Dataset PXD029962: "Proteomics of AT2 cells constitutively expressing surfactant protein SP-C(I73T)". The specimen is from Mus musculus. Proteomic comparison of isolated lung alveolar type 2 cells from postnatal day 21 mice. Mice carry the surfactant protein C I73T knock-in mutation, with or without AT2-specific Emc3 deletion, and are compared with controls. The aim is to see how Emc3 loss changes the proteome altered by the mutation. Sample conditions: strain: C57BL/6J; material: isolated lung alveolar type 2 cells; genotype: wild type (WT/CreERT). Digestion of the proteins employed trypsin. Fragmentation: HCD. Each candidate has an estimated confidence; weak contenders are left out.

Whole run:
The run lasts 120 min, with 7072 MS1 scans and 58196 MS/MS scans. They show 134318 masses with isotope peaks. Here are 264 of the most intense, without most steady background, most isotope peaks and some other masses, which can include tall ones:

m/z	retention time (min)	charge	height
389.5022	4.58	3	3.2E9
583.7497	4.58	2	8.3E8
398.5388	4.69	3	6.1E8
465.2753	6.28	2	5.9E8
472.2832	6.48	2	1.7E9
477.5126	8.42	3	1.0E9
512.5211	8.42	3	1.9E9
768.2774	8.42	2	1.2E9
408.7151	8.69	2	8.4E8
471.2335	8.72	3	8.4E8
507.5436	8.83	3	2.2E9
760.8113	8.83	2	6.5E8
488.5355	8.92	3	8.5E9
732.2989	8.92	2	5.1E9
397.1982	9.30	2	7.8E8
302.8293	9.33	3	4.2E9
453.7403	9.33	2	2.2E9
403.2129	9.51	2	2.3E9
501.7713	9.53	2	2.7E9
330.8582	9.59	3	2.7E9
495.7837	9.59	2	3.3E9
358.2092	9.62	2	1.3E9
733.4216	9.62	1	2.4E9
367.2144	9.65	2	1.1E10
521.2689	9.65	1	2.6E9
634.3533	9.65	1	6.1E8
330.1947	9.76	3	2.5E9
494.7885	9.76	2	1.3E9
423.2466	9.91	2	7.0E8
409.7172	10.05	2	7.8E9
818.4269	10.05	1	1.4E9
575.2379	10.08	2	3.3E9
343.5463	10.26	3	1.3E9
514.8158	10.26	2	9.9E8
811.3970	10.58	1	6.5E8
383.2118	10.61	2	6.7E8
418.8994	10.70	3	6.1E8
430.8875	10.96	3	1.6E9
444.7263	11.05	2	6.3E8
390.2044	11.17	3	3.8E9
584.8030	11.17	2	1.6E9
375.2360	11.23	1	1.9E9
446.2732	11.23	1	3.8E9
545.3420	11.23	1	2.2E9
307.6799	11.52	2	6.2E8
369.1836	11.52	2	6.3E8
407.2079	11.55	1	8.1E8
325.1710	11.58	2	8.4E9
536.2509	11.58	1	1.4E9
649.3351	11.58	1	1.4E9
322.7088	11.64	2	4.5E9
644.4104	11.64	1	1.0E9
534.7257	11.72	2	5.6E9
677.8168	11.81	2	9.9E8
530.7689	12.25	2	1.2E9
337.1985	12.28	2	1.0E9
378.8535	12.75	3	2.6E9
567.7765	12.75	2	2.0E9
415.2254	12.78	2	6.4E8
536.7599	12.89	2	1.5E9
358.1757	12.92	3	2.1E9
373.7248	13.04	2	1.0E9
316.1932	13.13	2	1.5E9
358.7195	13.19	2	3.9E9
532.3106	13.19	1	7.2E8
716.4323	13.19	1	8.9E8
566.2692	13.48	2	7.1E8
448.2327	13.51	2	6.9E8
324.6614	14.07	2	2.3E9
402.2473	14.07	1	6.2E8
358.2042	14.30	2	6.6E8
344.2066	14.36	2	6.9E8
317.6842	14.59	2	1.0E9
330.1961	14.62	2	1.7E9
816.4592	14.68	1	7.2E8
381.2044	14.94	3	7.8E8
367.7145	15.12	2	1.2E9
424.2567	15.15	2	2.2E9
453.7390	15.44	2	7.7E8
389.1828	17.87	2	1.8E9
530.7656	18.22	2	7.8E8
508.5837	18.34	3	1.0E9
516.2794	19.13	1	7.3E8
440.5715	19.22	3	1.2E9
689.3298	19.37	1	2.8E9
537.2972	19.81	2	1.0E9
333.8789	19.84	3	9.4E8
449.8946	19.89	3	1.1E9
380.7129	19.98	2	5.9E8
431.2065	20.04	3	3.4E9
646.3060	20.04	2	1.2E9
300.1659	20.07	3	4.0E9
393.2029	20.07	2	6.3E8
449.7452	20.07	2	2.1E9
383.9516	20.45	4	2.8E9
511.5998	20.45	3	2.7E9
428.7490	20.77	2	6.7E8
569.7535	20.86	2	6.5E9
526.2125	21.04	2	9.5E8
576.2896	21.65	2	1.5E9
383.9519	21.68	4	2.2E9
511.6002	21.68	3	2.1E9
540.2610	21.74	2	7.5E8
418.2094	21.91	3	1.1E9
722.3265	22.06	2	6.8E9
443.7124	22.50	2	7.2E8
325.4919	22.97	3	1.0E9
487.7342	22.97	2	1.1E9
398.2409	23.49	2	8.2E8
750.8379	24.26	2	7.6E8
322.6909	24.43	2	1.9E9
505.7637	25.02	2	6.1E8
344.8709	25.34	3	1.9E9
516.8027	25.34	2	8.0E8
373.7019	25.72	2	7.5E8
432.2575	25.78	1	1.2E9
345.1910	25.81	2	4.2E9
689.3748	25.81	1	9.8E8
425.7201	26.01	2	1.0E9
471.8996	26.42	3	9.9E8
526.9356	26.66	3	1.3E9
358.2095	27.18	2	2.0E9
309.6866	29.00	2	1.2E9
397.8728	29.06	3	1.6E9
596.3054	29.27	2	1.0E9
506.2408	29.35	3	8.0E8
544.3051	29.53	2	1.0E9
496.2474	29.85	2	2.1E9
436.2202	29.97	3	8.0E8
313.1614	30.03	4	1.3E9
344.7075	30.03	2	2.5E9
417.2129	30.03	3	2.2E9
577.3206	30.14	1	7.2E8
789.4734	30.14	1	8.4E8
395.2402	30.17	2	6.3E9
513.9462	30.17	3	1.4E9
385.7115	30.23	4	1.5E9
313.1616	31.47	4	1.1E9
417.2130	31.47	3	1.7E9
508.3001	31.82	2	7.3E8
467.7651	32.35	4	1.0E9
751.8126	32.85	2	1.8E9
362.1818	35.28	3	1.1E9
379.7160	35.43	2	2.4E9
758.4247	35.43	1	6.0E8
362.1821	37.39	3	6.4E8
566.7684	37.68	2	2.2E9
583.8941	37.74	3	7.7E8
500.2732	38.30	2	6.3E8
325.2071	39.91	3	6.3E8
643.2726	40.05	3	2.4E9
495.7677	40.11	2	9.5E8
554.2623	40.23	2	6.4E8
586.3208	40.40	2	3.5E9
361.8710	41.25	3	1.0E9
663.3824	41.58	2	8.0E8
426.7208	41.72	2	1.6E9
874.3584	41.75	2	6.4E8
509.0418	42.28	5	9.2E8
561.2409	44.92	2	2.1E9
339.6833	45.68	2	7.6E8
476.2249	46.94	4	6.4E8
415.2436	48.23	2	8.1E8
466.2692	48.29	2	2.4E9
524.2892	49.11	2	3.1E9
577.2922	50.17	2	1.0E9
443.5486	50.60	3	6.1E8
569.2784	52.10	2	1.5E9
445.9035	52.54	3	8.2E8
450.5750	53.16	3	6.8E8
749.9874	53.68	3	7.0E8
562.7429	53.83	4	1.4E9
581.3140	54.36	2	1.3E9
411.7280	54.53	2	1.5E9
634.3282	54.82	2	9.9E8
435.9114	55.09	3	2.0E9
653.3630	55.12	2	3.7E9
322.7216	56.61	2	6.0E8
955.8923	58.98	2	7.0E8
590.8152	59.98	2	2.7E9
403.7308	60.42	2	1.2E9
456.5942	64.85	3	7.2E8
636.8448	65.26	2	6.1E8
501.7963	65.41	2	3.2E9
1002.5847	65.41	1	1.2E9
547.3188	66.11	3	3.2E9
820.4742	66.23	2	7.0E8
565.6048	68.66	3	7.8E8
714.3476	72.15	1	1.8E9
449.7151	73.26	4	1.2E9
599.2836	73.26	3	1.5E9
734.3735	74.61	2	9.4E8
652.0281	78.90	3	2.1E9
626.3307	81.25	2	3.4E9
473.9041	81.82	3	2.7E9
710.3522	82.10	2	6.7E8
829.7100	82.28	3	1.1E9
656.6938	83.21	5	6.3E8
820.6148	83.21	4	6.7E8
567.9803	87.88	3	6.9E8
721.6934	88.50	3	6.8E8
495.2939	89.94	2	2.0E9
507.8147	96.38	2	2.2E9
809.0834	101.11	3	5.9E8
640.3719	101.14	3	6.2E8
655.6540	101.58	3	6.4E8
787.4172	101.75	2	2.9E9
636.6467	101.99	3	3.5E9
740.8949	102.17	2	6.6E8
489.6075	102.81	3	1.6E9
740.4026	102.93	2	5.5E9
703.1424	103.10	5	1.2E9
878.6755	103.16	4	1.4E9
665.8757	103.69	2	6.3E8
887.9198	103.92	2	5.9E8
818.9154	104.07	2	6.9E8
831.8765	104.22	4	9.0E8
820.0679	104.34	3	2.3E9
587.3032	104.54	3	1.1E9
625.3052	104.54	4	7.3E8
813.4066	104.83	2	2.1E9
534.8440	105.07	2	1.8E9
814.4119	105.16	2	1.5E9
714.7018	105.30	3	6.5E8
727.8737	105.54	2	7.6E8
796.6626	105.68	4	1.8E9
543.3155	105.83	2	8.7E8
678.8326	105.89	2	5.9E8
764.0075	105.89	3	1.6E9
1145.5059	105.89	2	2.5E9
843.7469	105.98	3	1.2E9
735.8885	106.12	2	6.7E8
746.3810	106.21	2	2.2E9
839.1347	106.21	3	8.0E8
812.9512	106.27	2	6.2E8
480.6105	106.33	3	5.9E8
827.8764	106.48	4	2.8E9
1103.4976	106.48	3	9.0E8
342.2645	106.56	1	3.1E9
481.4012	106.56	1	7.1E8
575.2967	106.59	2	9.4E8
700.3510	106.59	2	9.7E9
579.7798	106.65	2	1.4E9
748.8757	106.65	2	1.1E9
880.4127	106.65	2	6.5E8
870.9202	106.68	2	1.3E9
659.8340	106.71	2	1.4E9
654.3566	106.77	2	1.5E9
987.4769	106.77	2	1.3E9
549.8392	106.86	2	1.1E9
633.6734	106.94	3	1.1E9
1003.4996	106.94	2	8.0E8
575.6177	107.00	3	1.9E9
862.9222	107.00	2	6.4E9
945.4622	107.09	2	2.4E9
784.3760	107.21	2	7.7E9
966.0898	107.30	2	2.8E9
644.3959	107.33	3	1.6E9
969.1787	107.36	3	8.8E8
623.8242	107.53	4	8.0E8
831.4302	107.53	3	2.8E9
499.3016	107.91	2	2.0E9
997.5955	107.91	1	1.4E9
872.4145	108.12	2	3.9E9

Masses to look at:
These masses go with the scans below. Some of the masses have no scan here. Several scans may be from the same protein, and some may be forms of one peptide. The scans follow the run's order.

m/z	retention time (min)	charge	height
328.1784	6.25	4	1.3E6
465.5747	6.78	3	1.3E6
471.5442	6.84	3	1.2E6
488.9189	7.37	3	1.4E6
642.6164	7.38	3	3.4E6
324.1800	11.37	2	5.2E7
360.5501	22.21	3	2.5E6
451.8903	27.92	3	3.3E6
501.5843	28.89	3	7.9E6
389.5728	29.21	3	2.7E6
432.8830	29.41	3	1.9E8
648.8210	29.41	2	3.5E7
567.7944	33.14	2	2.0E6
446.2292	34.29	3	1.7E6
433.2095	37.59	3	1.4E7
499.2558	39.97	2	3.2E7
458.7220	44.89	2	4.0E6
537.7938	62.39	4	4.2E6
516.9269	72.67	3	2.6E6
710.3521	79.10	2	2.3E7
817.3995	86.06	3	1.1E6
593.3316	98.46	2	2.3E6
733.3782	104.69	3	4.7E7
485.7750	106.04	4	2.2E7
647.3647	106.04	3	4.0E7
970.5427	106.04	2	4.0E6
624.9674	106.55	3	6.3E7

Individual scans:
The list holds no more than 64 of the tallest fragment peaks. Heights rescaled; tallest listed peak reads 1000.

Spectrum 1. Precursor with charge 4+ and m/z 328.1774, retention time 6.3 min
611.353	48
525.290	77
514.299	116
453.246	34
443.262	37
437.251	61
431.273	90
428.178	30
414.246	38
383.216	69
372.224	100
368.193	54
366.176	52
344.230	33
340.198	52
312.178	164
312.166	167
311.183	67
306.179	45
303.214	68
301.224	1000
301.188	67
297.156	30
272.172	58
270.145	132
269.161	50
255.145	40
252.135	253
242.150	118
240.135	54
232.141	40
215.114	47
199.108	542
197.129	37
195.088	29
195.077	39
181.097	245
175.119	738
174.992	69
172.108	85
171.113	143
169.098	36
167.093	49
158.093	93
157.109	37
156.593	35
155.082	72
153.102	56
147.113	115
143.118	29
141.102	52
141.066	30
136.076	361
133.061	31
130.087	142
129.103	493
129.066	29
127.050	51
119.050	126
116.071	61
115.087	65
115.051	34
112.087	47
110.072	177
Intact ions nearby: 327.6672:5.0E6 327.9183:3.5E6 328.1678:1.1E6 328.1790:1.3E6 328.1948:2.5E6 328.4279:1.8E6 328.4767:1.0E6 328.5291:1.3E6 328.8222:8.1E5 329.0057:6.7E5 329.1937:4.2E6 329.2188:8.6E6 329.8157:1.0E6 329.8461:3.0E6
Explained peaks:
175.119  y1 +R
303.214  y2 +K
431.273  y3 +Q
157.109  y1-H2O
158.093  y1-NH3
414.246  y3-NH3
112.087  imm(R-NH3)
136.076  imm(Y)
First choice: YTKGDSNIQKR
Chance of being right: 0.90

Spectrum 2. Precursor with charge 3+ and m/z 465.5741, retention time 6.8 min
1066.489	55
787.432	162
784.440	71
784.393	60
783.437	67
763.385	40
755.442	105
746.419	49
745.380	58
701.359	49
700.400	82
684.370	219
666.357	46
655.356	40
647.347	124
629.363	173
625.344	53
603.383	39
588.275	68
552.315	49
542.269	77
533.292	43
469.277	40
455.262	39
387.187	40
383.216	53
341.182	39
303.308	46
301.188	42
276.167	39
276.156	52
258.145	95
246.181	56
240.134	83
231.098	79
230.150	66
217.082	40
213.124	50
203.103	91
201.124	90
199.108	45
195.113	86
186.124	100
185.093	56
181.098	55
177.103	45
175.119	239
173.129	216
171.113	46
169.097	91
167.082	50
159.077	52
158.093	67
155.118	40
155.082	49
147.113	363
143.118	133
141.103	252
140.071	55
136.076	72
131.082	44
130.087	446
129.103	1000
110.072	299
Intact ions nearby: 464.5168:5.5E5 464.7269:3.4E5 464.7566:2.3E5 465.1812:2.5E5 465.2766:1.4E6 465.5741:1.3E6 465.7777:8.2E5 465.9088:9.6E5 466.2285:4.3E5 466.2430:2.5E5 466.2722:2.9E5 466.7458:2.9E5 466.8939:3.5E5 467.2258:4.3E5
Explained peaks:
147.113  y1 +K
276.156  y2 +E
203.103  y3++ +E
533.292  y4 +K
763.385  y6 +ET
1066.489  y9 +SSE
129.103  y1-H2O
130.087  y1-NH3
258.145  y2-H2O
387.187  y3-H2O
745.380  y6-H2O
199.108  b2-NH3
First choice: KSLSSEETKEEK
Chance of being right: 0.99

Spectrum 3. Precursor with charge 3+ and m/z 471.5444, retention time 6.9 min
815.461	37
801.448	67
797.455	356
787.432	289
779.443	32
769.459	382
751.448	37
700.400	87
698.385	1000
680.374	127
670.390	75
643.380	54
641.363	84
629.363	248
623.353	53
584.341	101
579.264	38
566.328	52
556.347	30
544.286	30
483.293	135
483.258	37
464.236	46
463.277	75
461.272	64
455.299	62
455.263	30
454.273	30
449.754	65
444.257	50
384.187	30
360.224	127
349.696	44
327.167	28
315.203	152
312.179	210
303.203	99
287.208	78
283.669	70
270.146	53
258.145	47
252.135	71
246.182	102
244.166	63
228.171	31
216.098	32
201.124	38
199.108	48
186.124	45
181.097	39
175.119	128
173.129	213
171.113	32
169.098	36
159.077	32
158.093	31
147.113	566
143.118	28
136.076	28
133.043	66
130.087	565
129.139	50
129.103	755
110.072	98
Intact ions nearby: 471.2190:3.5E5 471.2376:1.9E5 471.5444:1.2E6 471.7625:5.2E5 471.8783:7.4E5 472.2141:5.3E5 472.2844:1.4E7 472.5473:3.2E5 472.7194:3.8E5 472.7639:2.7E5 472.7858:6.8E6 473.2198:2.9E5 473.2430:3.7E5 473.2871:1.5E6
Explained peaks:
147.113  y1 +K
464.236  y4 +STE
579.264  y5 +D
201.124  b2 +SL
129.103  y1-H2O
130.087  y1-NH3
258.145  y2-H2O
173.129  a2
133.043  imm(C(cam))
First choice: SLKGQC(+57.02)C(+57.02)DSTEK
Chance of being right: 0.90

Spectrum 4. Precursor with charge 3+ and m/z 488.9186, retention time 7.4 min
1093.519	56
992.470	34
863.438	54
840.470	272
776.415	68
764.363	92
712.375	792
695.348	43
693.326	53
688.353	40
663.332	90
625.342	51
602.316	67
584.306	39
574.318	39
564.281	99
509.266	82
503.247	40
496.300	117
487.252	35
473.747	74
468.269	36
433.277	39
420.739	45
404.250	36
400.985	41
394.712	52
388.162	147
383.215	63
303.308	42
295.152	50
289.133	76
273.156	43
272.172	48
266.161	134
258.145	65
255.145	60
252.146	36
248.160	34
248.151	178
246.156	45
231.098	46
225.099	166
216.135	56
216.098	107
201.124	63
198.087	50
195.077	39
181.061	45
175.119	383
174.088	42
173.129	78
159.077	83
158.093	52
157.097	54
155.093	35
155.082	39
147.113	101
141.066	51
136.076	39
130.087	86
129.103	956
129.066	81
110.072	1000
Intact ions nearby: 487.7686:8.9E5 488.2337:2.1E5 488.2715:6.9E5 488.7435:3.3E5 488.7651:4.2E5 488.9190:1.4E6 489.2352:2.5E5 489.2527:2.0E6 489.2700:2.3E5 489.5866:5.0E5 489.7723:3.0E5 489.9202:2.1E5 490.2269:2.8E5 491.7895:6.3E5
Explained peaks:
147.113  y1 +K
404.250  y3 +KE
564.281  y4 +C(+57.02)
693.326  y5 +E
764.363  y6 +A
863.438  y7 +V
992.470  y8 +E
1093.519  y9 +T
157.097  b2 +VG
602.316  b6
130.087  y1-NH3
258.145  y2-H2O
584.306  b6-H2O
129.103  a2
216.135  a3
574.318  a6
255.145  internal GSK-H2O
273.156  internal GSK
First choice: VGSKTEVAEC(+57.02)KEK
Chance of being right: 0.99

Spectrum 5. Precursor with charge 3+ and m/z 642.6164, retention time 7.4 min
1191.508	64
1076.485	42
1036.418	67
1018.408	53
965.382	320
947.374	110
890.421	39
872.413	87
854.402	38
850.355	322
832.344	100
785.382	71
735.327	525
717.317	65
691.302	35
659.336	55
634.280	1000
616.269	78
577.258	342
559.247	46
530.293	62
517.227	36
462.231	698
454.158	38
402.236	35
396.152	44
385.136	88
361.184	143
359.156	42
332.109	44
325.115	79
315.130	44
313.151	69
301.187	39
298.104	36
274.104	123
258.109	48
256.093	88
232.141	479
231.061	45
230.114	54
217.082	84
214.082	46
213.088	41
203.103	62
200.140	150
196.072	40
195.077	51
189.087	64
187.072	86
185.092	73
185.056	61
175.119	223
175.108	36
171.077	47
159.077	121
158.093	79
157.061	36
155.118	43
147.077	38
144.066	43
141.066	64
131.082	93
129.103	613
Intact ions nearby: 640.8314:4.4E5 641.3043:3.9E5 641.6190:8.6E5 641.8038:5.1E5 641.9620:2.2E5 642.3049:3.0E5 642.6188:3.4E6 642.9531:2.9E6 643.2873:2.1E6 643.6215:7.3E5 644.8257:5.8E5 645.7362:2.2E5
Explained peaks:
175.119  y1 +R
232.141  y2 +G
361.184  y3 +E
462.231  y4 +T
577.258  y5 +D
634.280  y6 +G
735.327  y7 +T
850.355  y8 +D
965.382  y9 +D
1036.418  y10 +A
200.140  b2 +AK
301.187  b3 +T
402.236  b4 +T
530.293  b5 +Q
659.336  b6 +E
890.421  b9 +GSS
1076.485  b11 +AD
1191.508  b12 +D
158.093  y1-NH3
559.247  y5-H2O
616.269  y6-H2O
717.317  y7-H2O
832.344  y8-H2O
947.374  y9-H2O
1018.408  y10-H2O
785.382  b8-H2O
872.413  b9-H2O
131.082  internal SA-CO
141.066  internal SA-H2O
159.077  internal SA
175.108  internal TT-CO
185.092  internal TT-H2O
187.072  internal EG
189.087  internal DT-CO
203.103  internal TT
217.082  internal DT
230.114  internal TQ
231.061  internal DD
256.093  internal EGS-H2O
258.109  internal QE
274.104  internal EGS
315.130  internal QEG
332.109  internal DDT
359.156  internal TQE
First choice: AKTTQEGSSADDTGDTEGR
Chance of being right: 0.99

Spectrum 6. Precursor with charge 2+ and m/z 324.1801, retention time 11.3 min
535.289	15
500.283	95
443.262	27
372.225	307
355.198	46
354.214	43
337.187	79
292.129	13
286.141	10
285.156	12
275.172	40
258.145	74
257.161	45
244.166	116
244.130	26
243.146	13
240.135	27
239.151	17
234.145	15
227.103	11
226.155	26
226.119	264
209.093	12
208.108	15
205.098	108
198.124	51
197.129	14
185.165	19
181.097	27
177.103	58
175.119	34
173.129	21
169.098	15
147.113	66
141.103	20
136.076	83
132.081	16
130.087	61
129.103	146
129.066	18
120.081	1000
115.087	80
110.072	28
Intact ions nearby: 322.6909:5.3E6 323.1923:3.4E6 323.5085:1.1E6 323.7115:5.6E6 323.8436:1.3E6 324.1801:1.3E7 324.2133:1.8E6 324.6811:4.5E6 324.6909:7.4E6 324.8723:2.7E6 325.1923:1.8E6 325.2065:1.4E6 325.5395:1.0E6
Explained peaks:
147.113  y1 +K
275.172  y3 +AG
372.225  y4 +P
129.103  y1-H2O
130.087  y1-NH3
257.161  y3-H2O
258.145  y3-NH3
354.214  y4-H2O
355.198  y4-NH3
129.066  internal AG
141.103  internal PA-CO
169.098  internal PA
177.103  internal FG-CO
205.098  internal FG
226.119  internal GPA
120.081  imm(F)
First choice: AFGPAGK
Chance of being right: 0.85

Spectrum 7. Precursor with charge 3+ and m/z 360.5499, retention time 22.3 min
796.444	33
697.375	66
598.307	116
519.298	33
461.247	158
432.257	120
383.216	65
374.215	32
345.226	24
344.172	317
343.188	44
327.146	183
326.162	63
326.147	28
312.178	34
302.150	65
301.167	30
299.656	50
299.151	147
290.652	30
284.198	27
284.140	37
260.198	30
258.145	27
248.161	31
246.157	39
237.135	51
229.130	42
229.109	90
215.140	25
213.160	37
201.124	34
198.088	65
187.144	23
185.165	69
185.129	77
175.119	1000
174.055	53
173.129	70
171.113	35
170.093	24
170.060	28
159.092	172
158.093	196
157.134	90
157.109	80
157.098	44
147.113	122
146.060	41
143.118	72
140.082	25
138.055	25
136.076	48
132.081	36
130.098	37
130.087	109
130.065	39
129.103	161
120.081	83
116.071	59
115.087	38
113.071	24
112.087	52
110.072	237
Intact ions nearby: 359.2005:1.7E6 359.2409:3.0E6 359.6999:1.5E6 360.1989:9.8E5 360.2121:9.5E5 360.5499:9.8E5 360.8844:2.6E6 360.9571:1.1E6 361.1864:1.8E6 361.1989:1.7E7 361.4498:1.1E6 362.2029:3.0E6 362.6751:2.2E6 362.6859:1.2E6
Explained peaks:
175.119  y1 +R
246.157  y2 +A
374.215  y4 +GA
461.247  y5 +S
598.307  y6 +H
299.656  y6++
697.375  y7 +V
796.444  y8 +V
171.113  b2 +VA
284.198  b3 +L
157.109  y1-H2O
158.093  y1-NH3
229.130  y2-NH3
290.652  y6-H2O++
143.118  a2
110.072  imm(H)
112.087  imm(R-NH3)
First choice: VALVVHSGAAR
Chance of being right: 0.99

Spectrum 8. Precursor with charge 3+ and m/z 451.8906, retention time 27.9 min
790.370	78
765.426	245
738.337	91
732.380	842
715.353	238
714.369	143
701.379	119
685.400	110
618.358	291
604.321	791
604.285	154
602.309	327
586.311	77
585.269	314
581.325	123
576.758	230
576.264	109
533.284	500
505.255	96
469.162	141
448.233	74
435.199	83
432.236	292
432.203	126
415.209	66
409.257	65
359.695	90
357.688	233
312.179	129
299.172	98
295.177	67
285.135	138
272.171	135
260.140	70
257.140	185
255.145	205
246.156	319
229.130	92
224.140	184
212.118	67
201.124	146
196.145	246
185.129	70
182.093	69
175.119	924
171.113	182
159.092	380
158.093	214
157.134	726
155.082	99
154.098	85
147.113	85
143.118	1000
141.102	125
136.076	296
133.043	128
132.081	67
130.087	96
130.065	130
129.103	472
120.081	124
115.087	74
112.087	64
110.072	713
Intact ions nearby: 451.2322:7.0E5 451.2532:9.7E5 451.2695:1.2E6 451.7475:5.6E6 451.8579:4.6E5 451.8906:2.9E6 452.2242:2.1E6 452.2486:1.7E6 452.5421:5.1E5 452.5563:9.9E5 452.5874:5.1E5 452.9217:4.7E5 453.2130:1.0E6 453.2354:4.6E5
Explained peaks:
175.119  y1 +R
272.171  y2 +P
432.203  y3 +C(+57.02)
602.309  y5 +GL
701.379  y6 +V
448.233  y7++ +H(+57.02)
505.255  y8++ +N
585.269  y9++ +C(+57.02)
185.129  b2 +AI
158.093  y1-NH3
255.145  y2-NH3
576.758  y9-NH3++
157.134  a2
469.162  internal C(+57.02)NH(+57.02)
110.072  imm(H)
112.087  imm(R-NH3)
133.043  imm(C(cam))
First choice: AIC(+57.02)NH(+57.02)VGLC(+57.02)PR
Chance of being right: 0.90

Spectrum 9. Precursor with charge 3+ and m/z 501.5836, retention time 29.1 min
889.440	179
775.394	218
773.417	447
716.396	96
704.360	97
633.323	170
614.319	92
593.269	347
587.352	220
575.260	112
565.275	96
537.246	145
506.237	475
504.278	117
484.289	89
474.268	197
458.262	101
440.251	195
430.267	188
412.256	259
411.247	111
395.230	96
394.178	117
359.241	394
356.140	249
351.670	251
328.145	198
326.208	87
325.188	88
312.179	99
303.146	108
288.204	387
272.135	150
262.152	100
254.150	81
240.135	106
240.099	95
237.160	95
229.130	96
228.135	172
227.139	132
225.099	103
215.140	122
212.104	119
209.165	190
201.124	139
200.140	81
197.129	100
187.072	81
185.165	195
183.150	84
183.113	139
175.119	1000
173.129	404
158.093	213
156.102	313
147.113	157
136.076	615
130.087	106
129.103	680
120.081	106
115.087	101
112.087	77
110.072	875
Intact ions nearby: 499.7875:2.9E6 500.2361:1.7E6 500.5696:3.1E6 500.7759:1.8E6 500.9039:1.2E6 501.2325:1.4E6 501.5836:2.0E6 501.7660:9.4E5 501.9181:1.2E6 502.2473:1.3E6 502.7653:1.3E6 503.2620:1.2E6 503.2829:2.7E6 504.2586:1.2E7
Explained peaks:
175.119  y1 +R
359.241  y3 +LA
474.268  y4 +D
587.352  y5 +L
716.396  y6 +E
773.417  y7 +G
506.237  b4
593.269  b5 +S
394.178  b7++ +HG
158.093  y1-NH3
229.130  y2-NH3
303.146  b2-NH3
575.260  b5-H2O
565.275  a5
187.072  internal AD
225.099  internal SH
110.072  imm(H)
112.087  imm(R-NH3)
136.076  imm(Y)
First choice: YRADSHGELDLAR
Chance of being right: 0.99

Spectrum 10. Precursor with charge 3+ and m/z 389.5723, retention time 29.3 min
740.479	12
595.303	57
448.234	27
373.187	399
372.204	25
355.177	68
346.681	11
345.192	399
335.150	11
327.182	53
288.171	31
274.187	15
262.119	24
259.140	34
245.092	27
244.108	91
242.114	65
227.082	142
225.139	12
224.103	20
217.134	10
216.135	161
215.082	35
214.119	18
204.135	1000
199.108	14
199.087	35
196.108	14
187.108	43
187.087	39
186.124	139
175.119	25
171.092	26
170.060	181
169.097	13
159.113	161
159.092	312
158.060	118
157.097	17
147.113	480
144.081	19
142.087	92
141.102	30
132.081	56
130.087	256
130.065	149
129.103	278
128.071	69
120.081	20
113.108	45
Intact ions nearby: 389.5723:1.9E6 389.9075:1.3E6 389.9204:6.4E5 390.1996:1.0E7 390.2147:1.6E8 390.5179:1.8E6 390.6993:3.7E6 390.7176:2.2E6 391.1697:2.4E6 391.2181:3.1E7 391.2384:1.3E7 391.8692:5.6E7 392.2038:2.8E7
Explained peaks: none
First choice: none found

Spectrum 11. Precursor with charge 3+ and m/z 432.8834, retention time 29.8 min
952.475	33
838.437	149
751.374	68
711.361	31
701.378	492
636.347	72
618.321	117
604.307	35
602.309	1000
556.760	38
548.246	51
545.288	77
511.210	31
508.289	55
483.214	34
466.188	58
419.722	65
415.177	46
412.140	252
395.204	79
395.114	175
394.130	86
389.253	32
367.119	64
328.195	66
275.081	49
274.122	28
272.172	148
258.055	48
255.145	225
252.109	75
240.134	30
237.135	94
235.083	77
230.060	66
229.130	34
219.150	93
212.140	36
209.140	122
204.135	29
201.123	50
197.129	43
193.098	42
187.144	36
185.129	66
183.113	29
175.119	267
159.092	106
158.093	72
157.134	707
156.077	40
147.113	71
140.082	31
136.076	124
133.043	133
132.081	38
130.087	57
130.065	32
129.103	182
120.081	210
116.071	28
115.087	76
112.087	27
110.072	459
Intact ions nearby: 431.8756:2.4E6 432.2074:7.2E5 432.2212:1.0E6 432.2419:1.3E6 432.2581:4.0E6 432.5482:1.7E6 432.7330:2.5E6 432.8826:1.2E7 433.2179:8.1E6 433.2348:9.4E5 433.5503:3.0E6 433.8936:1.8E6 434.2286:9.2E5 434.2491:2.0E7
Compared with scan 8, this peptide measures about 57.02 Da lighter. The peaks in common include that scan's b2, y1, y2, y5 and y6. Shifted by that mass, divided by the ion's charge: scan 8's y7++ to 419.722, y9++ to 556.760.
Explained peaks:
175.119  y1 +R
272.172  y2 +P
545.288  y4 +LC(+57.02)
602.309  y5 +G
701.378  y6 +V
838.437  y7 +H
419.722  y7++
952.475  y8 +N
556.760  y9++ +C(+57.02)
185.129  b2 +AI
158.093  y1-NH3
255.145  y2-NH3
415.177  y3-NH3
548.246  y9-NH3++
157.134  a2
209.140  internal HV-CO
237.135  internal HV
252.109  internal NH
274.122  internal IC(+57.02)
275.081  internal C(+57.02)N
412.140  internal C(+57.02)NH
511.210  internal C(+57.02)NHV
110.072  imm(H)
112.087  imm(R-NH3)
133.043  imm(C(cam))
First choice: AIC(+57.02)NHVGLC(+57.02)PR
Chance of being right: 0.99

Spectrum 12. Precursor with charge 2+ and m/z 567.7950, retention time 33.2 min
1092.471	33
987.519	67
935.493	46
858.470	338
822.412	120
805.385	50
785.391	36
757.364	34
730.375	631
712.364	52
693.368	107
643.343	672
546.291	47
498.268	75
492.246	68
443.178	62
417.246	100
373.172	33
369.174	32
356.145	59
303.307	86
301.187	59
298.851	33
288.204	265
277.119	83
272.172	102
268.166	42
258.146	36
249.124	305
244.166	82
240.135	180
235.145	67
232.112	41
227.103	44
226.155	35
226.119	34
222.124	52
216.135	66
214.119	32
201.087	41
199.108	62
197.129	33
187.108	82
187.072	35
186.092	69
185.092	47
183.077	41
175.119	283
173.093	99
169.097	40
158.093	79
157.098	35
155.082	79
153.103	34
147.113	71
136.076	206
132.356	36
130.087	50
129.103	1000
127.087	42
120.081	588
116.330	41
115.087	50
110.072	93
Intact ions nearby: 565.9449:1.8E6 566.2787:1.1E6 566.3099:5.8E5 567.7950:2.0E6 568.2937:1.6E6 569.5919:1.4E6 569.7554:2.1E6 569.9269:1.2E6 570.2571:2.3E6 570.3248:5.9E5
Explained peaks:
175.119  y1 +R
288.204  y2 +L
417.246  y3 +E
546.291  y4 +E
643.343  y5 +P
730.375  y6 +S
858.470  y7 +K
987.519  y8 +E
277.119  b2 +FE
492.246  b4 +KS
158.093  y1-NH3
712.364  y6-H2O
249.124  a2
157.098  internal SP-CO
185.092  internal SP
199.108  internal PE-CO
216.135  internal KS
227.103  internal PE
240.135  internal EK-H2O
258.146  internal EK
356.145  internal PEE
443.178  internal SPEE
120.081  imm(F)
First choice: FEKSPEELR
Chance of being right: 0.99

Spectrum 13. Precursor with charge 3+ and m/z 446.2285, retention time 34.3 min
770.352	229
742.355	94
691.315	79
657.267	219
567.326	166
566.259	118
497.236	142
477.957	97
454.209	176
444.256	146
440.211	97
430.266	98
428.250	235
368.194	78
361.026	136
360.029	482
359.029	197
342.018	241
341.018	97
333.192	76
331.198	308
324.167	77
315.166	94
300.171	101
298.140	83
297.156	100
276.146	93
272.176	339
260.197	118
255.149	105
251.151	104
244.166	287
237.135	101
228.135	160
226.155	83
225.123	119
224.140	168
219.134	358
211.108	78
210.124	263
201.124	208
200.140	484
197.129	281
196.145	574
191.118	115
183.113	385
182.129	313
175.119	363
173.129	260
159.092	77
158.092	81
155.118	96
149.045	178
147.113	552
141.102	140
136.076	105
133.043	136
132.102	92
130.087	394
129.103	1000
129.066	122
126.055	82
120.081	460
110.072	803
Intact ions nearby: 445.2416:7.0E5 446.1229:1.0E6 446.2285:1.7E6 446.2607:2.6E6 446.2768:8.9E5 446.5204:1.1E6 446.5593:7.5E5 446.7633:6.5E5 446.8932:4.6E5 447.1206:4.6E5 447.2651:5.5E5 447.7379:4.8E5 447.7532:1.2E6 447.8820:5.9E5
Explained peaks:
147.113  y1 +K
244.166  y2 +P
331.198  y3 +S
430.266  y4 +V
567.326  y5 +H
497.236  b5
657.267  b6 +C(+57.02)
770.352  b7 +L
454.209  b8++ +H
129.103  y1-H2O
130.087  y1-NH3
226.155  y2-H2O
224.140  b2-H2O
225.123  b2-NH3
368.194  b4-H2O
742.355  a7
324.167  internal HVS
110.072  imm(H)
133.043  imm(C(cam))
First choice: QLGSE(-18.01)C(+57.02)LHVSPK
Chance of being right: 0.40
Alternative assignments: QLGS(-18.01)EC(+57.02)LHVSPK (confidence 0.40)

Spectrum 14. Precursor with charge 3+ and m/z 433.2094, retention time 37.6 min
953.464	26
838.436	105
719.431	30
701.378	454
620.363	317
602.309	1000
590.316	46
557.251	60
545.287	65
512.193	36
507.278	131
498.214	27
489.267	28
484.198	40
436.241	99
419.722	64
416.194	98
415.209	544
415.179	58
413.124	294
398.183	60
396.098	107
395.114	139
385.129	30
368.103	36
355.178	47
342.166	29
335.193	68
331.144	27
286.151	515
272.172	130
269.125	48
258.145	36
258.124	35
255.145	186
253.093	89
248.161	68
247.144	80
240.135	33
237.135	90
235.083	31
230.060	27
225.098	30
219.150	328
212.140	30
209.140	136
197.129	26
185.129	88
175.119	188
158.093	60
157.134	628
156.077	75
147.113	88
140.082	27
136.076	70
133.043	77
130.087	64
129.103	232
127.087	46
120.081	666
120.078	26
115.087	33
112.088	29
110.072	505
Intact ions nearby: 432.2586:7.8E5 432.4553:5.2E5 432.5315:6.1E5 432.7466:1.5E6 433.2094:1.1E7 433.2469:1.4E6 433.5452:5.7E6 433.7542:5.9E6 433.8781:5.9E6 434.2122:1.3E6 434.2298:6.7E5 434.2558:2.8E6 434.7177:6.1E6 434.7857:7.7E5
Against scan 11, the neutral mass is about 0.98 Da heavier. Recurring here: scan 11's b2, y1, y2, y4, y5, y6, y7 and y7++. Shifted by that mass, divided by the ion's charge: scan 11's y8 to 953.464, y9++ to 557.251.
Explained peaks:
175.119  y1 +R
272.172  y2 +P
545.287  y4 +LC(+57.02)
602.309  y5 +G
701.378  y6 +V
838.436  y7 +H
419.722  y7++
953.464  y8 +N(+0.98)
557.251  y9++ +C(+57.02)
185.129  b2 +AI
158.093  y1-NH3
255.145  y2-NH3
415.179  y3-NH3
157.134  a2
209.140  internal HV-CO
225.098  internal N(+0.98)H-CO
237.135  internal HV
253.093  internal N(+0.98)H
331.144  internal GLC(+57.02)
413.124  internal C(+57.02)N(+0.98)H
512.193  internal C(+57.02)N(+0.98)HV
110.072  imm(H)
112.088  imm(R-NH3)
133.043  imm(C(cam))
First choice: AIC(+57.02)N(+0.98)HVGLC(+57.02)PR
Chance of being right: 0.99

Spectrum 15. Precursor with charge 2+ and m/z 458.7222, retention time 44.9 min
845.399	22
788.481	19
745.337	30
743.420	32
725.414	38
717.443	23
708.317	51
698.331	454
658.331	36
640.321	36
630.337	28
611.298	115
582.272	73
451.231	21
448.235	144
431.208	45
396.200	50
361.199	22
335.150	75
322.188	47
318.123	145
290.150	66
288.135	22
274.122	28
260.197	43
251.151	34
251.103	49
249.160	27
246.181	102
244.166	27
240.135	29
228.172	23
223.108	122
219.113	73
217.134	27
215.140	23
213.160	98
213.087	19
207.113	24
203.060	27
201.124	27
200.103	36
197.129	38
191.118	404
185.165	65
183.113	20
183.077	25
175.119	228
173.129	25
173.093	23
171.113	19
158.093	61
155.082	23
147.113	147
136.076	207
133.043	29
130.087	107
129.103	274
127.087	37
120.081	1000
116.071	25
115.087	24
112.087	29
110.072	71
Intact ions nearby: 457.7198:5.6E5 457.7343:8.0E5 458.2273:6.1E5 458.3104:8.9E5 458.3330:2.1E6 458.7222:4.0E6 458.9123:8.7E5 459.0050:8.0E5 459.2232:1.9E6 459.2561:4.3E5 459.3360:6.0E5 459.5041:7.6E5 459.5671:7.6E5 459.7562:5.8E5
Explained peaks:
175.119  y1 +R
335.150  y2 +C(+57.02)
448.235  y3 +I
611.298  y4 +Y
698.331  y5 +S
845.399  y6 +F
219.113  b2 +AF
158.093  y1-NH3
318.123  y2-NH3
431.208  y3-NH3
288.135  b3-H2O
191.118  a2
223.108  internal SY-CO
251.103  internal SY
274.122  internal IC(+57.02)
112.087  imm(R-NH3)
120.081  imm(F)
133.043  imm(C(cam))
136.076  imm(Y)
First choice: AFSYIC(+57.02)R
Chance of being right: 0.99

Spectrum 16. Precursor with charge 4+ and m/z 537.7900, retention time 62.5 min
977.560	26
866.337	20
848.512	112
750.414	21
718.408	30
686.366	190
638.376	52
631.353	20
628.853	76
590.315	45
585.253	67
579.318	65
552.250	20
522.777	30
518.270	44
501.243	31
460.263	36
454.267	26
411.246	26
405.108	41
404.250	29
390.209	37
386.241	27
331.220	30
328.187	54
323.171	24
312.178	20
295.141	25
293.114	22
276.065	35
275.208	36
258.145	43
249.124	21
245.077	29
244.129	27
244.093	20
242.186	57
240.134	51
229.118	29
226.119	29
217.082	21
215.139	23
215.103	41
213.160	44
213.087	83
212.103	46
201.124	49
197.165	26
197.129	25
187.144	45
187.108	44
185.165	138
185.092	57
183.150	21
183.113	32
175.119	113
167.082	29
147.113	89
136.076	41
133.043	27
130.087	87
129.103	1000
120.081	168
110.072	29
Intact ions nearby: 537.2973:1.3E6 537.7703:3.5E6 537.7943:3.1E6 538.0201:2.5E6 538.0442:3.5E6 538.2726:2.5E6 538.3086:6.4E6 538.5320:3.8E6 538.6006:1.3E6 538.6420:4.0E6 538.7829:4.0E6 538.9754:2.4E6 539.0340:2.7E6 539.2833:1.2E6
Explained peaks:
175.119  y1 +R
312.178  y2 +H
411.246  y3 +V
638.376  y5 +VQ
848.512  y7 +PL
977.560  y8 +E
213.160  b2 +LV
185.165  a2
110.072  imm(H)
First choice: LVLDENEETKEPLVQVHR
Chance of being right: 0.90

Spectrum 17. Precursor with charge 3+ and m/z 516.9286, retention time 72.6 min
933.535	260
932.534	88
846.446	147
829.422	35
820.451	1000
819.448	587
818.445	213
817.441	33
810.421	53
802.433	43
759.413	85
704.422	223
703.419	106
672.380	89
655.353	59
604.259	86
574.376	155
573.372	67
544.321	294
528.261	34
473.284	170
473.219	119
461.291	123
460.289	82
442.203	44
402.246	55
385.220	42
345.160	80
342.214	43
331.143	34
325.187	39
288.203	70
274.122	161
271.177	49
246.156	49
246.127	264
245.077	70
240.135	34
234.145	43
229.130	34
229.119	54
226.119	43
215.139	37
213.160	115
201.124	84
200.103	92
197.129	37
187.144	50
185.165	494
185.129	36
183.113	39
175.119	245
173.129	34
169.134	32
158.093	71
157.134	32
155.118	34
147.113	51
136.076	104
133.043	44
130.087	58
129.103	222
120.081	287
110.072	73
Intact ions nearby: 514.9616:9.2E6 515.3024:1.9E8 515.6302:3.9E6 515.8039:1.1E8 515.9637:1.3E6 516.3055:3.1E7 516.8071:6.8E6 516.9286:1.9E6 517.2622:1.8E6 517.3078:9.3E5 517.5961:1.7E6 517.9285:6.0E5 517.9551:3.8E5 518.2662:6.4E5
Explained peaks:
175.119  y1 +R
288.203  y2 +I
402.246  y3 +N
473.284  y4 +A
544.321  y5 +A
672.380  y6 +Q
759.413  y7 +S
846.446  y8 +S
274.122  b2 +C(+57.02)I
345.160  b3 +A
473.219  b4 +Q
604.259  b5 +M
158.093  y1-NH3
271.177  y2-NH3
385.220  y3-NH3
655.353  y6-NH3
829.422  y8-NH3
133.043  a1
246.127  a2
331.143  internal AQM
First choice: C(+57.02)IAQMVSSQAANIR
Chance of being right: 0.99

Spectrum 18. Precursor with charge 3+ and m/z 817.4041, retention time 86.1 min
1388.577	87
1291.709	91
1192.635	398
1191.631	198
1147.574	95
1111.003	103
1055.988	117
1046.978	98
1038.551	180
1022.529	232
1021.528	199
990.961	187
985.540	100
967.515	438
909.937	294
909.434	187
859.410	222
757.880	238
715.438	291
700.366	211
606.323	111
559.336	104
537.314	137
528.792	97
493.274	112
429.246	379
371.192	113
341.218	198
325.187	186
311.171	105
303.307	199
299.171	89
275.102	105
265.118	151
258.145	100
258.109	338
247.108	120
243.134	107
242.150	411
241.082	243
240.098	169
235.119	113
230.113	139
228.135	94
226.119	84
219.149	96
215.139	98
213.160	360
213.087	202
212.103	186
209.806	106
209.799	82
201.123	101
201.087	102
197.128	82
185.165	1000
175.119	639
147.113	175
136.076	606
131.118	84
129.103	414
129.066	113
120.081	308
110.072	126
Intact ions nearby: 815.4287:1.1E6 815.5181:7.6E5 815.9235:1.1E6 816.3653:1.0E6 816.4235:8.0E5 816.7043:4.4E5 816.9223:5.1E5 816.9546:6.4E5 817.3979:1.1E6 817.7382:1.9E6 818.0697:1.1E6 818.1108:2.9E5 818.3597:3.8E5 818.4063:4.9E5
Explained peaks:
175.119  y1 +R
559.336  y4 +VWV
715.438  y5 +R
700.366  y12++
757.880  y13++ +D
909.434  y16++ +TSD
990.961  y17++ +Y
213.160  b2 +VL
341.218  b3 +Q
967.515  y8-NH3
1038.551  y9-NH3
1046.978  y18-NH3++
1111.003  y19-NH3++
185.165  a2
226.119  internal APG
325.187  internal VAPG
371.192  internal LQE
136.076  imm(Y)
909.937  y16++ isotope
First choice: VLQEYTSDDMNVAPGDRVWVR
Chance of being right: 0.90
Likely interfering peptide: GALTVGITNTVGSSISR, charge 2, m/z 816.95; its peaks: b2 129.066, b3 242.150, y6 606.323, y10 1021.528, y12 1191.631

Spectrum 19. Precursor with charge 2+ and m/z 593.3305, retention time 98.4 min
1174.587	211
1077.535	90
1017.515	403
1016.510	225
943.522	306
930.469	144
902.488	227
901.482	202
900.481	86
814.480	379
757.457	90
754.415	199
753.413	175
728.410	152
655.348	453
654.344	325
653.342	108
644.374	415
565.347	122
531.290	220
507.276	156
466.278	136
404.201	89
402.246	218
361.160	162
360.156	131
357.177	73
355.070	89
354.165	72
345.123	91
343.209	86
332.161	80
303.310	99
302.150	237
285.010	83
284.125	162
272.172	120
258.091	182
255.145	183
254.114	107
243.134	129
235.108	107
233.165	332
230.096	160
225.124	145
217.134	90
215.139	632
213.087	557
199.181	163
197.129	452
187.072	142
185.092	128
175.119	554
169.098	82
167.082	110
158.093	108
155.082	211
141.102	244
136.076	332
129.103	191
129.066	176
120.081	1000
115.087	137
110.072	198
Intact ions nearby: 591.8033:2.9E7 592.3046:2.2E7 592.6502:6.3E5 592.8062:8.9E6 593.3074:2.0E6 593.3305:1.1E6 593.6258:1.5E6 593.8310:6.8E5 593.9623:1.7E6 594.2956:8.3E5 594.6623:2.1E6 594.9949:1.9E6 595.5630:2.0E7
Explained peaks:
175.119  y1 +R
402.246  y3 +NI
531.290  y4 +E
644.374  y5 +L
757.457  y6 +L
814.480  y7 +G
943.522  y8 +E
243.134  b2 +EI
158.093  y1-NH3
225.124  b2-H2O
354.165  b3-H2O
215.139  a2
357.177  internal LEN
First choice: EIEGLLENIR
Chance of being right: 0.99

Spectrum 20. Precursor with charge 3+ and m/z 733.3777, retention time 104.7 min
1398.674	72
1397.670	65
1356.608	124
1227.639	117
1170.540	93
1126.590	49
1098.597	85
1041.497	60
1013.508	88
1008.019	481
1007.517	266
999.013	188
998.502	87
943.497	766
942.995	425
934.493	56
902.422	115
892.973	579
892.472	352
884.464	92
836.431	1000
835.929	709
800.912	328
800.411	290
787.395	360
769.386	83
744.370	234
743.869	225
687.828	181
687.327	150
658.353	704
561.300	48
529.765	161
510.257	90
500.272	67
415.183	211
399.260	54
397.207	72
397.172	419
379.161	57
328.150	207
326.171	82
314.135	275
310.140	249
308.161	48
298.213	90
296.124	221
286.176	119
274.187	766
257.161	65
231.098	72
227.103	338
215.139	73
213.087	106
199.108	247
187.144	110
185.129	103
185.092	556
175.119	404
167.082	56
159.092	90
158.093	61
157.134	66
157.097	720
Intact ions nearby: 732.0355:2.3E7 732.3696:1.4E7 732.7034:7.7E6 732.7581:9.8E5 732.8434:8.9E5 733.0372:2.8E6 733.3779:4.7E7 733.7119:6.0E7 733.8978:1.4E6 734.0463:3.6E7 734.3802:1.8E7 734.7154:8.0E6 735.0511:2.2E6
Explained peaks:
175.119  y1 +R
274.187  y2 +V
561.300  y5 +GTE
658.353  y6 +P
787.395  y7 +E
902.422  y8 +D
529.765  y9++ +R
687.327  y11++ +WE
743.869  y12++ +I
800.411  y13++ +L
835.929  y14++ +A
892.472  y15++ +I
942.995  y16++ +T
1007.517  y17++ +E
185.092  b2 +SP
314.135  b3 +E
415.183  b4 +T
158.093  y1-NH3
257.161  y2-NH3
769.386  y7-H2O
1041.497  y9-NH3
1170.540  y10-NH3
1356.608  y11-NH3
167.082  b2-H2O
296.124  b3-H2O
397.172  b4-H2O
510.257  b5-H2O
157.097  a2
157.134  internal IA-CO
185.129  internal IA
187.144  internal TI-CO
199.108  internal PE-CO
213.087  internal ET-H2O
215.139  internal TI
227.103  internal PE
231.098  internal ET
286.176  internal TIA
298.213  internal IAL
310.140  internal PET-H2O
328.150  internal PET
399.260  internal TIAL
159.092  imm(W)
687.828  y11++ isotope
744.370  y12++ isotope
800.912  y13++ isotope
836.431  y14++ isotope
892.973  y15++ isotope
943.497  y16++ isotope
1008.019  y17++ isotope
First choice: SPETIALIWERDEPGTEVR
Chance of being right: 0.99

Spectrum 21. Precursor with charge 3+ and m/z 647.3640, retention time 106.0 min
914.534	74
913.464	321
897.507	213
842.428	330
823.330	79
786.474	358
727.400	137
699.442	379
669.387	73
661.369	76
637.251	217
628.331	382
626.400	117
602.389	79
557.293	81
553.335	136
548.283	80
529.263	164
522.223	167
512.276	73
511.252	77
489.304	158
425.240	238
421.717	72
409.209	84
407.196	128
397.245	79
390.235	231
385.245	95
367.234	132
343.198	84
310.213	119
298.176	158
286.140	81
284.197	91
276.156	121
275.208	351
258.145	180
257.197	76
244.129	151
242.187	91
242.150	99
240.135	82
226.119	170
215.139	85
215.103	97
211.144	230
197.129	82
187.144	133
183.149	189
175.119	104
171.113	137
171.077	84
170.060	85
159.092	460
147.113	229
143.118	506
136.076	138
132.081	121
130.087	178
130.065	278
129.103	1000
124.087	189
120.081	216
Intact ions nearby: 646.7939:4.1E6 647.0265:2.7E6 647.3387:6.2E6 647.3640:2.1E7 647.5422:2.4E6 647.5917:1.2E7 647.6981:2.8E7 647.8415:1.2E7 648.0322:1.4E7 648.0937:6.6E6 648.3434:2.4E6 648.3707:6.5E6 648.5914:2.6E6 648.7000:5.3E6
Explained peaks:
147.113  y1 +K
275.208  y2 +K
390.235  y3 +D
489.304  y4 +V
602.389  y5 +L
699.442  y6 +P
786.474  y7 +S
914.534  y8 +Q
286.140  b3 +DGL
529.263  b5 +KD
628.331  b6 +V
727.400  b7 +V
842.428  b8 +D
421.717  b8++
913.464  b9 +A
129.103  y1-H2O
130.087  y1-NH3
257.197  y2-H2O
897.507  y8-NH3
511.252  b5-H2O
258.145  a3
298.176  internal SPL
310.213  internal PLV
343.198  internal KDV
397.245  internal SPLV
425.240  internal PLVD
553.335  internal PLVDK
First choice: DGLKDVVDALQSPLVDKK
Chance of being right: 0.99

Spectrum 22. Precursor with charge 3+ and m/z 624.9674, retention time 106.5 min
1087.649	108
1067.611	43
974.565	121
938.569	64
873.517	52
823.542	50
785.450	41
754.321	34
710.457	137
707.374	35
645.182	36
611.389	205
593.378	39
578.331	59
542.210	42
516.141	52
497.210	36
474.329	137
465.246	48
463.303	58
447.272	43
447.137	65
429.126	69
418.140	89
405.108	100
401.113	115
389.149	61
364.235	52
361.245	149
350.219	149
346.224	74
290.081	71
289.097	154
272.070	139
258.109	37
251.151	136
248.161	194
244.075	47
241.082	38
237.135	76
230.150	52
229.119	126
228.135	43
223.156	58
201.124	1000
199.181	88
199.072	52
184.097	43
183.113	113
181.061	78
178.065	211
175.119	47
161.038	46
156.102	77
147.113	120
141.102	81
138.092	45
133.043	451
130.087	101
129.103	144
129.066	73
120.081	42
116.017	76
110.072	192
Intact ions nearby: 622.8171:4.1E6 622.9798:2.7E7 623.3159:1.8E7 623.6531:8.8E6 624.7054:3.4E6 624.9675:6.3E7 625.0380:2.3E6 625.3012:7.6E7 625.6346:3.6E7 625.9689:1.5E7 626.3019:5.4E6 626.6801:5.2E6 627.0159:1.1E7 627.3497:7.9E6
Explained peaks:
147.113  y1 +K
248.161  y2 +T
361.245  y3 +L
474.329  y4 +L
611.389  y5 +H
710.457  y6 +V
823.542  y7 +I
938.569  y8 +D
1067.611  y9 +E
229.119  b2 +DL
389.149  b3 +C(+57.02)
129.103  y1-H2O
130.087  y1-NH3
230.150  y2-H2O
593.378  y5-H2O
201.124  a2
223.156  internal HL-CO
237.135  internal VH
251.151  internal HL
258.109  internal QE
272.070  internal EC(+57.02)-H2O
289.097  internal C(+57.02)Q
290.081  internal EC(+57.02)
350.219  internal IVH
364.235  internal HLL
405.108  internal C(+57.02)ED
418.140  internal C(+57.02)QE
463.303  internal IVHL
465.246  internal DIVH
110.072  imm(H)
133.043  imm(C(cam))
First choice: DLC(+57.02)QEC(+57.02)EDIVHLLTK
Chance of being right: 0.99

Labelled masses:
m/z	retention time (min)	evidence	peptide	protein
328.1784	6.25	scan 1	YTKGDSNIQKR	Ptpn2
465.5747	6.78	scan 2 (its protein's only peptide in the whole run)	KSLSSEETKEEK	Sra1 (rests on one peptide)
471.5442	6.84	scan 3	SLKGQC(+57.02)C(+57.02)DSTEK	Atrx
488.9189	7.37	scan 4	VGSKTEVAEC(+57.02)KEK	Gtf3c4
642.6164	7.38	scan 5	AKTTQEGSSADDTGDTEGR	Atrx
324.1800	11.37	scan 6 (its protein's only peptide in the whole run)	AFGPAGK	Slc38a5 (rests on one peptide)
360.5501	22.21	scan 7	VALVVHSGAAR	Stx4
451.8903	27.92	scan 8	AIC(+57.02)NH(+57.02)VGLC(+57.02)PR	Sftpb
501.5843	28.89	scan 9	YRADSHGELDLAR	Acot1 (or a close relative)
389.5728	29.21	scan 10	not assigned	-
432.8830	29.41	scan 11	AIC(+57.02)NHVGLC(+57.02)PR	Sftpb
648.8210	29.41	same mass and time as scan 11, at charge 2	AIC(+57.02)NHVGLC(+57.02)PR	Sftpb
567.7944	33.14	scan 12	FEKSPEELR	Tst
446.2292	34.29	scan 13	QLGSE(-18.01)C(+57.02)LHVSPK (site uncertain)	Acot1
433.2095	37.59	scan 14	AIC(+57.02)N(+0.98)HVGLC(+57.02)PR	Sftpb
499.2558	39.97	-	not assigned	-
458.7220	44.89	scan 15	AFSYIC(+57.02)R	Numb (or a close relative)
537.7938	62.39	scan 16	LVLDENEETKEPLVQVHR	Atrx
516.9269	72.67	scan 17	C(+57.02)IAQMVSSQAANIR	Arfgef2
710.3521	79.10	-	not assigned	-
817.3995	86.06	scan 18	VLQEYTSDDMNVAPGDRVWVR	Arfgef2
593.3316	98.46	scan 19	EIEGLLENIR	Kif3a
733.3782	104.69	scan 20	SPETIALIWERDEPGTEVR	Acss1
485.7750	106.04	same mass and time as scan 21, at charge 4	DGLKDVVDALQSPLVDKK	Acot1
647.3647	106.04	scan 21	DGLKDVVDALQSPLVDKK	Acot1
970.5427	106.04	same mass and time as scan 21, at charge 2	DGLKDVVDALQSPLVDKK	Acot1
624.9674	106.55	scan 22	DLC(+57.02)QEC(+57.02)EDIVHLLTK	Sftpb

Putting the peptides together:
- Scans 3, 5 and 16: 3 peptides of Transcriptional regulator ATRX (Atrx, Q61687). These scans cover residues 847-865, 1095-1106 and 1522-1539 of its 2476 residues.
- Scans 8, 11, 14 and 22: 2 peptides of Pulmonary surfactant-associated protein B (Sftpb, P50405). These scans cover residues 66-80 and 134-144 of its 377 residues.
- Scans 9, 13 and 21: 3 peptides of Acyl-coenzyme A thioesterase 1 (Acot1, O55137). These scans cover residues 52-64, 287-304 and 407-418 of its 419 residues. 1 of the peptides could also come from a close relative.
- Scans 17 and 18: 2 peptides of Brefeldin A-inhibited guanine nucleotide-exchange protein 2 (Arfgef2, A2A5R2). These scans cover residues 1213-1226 and 1314-1334 of its 1792 residues.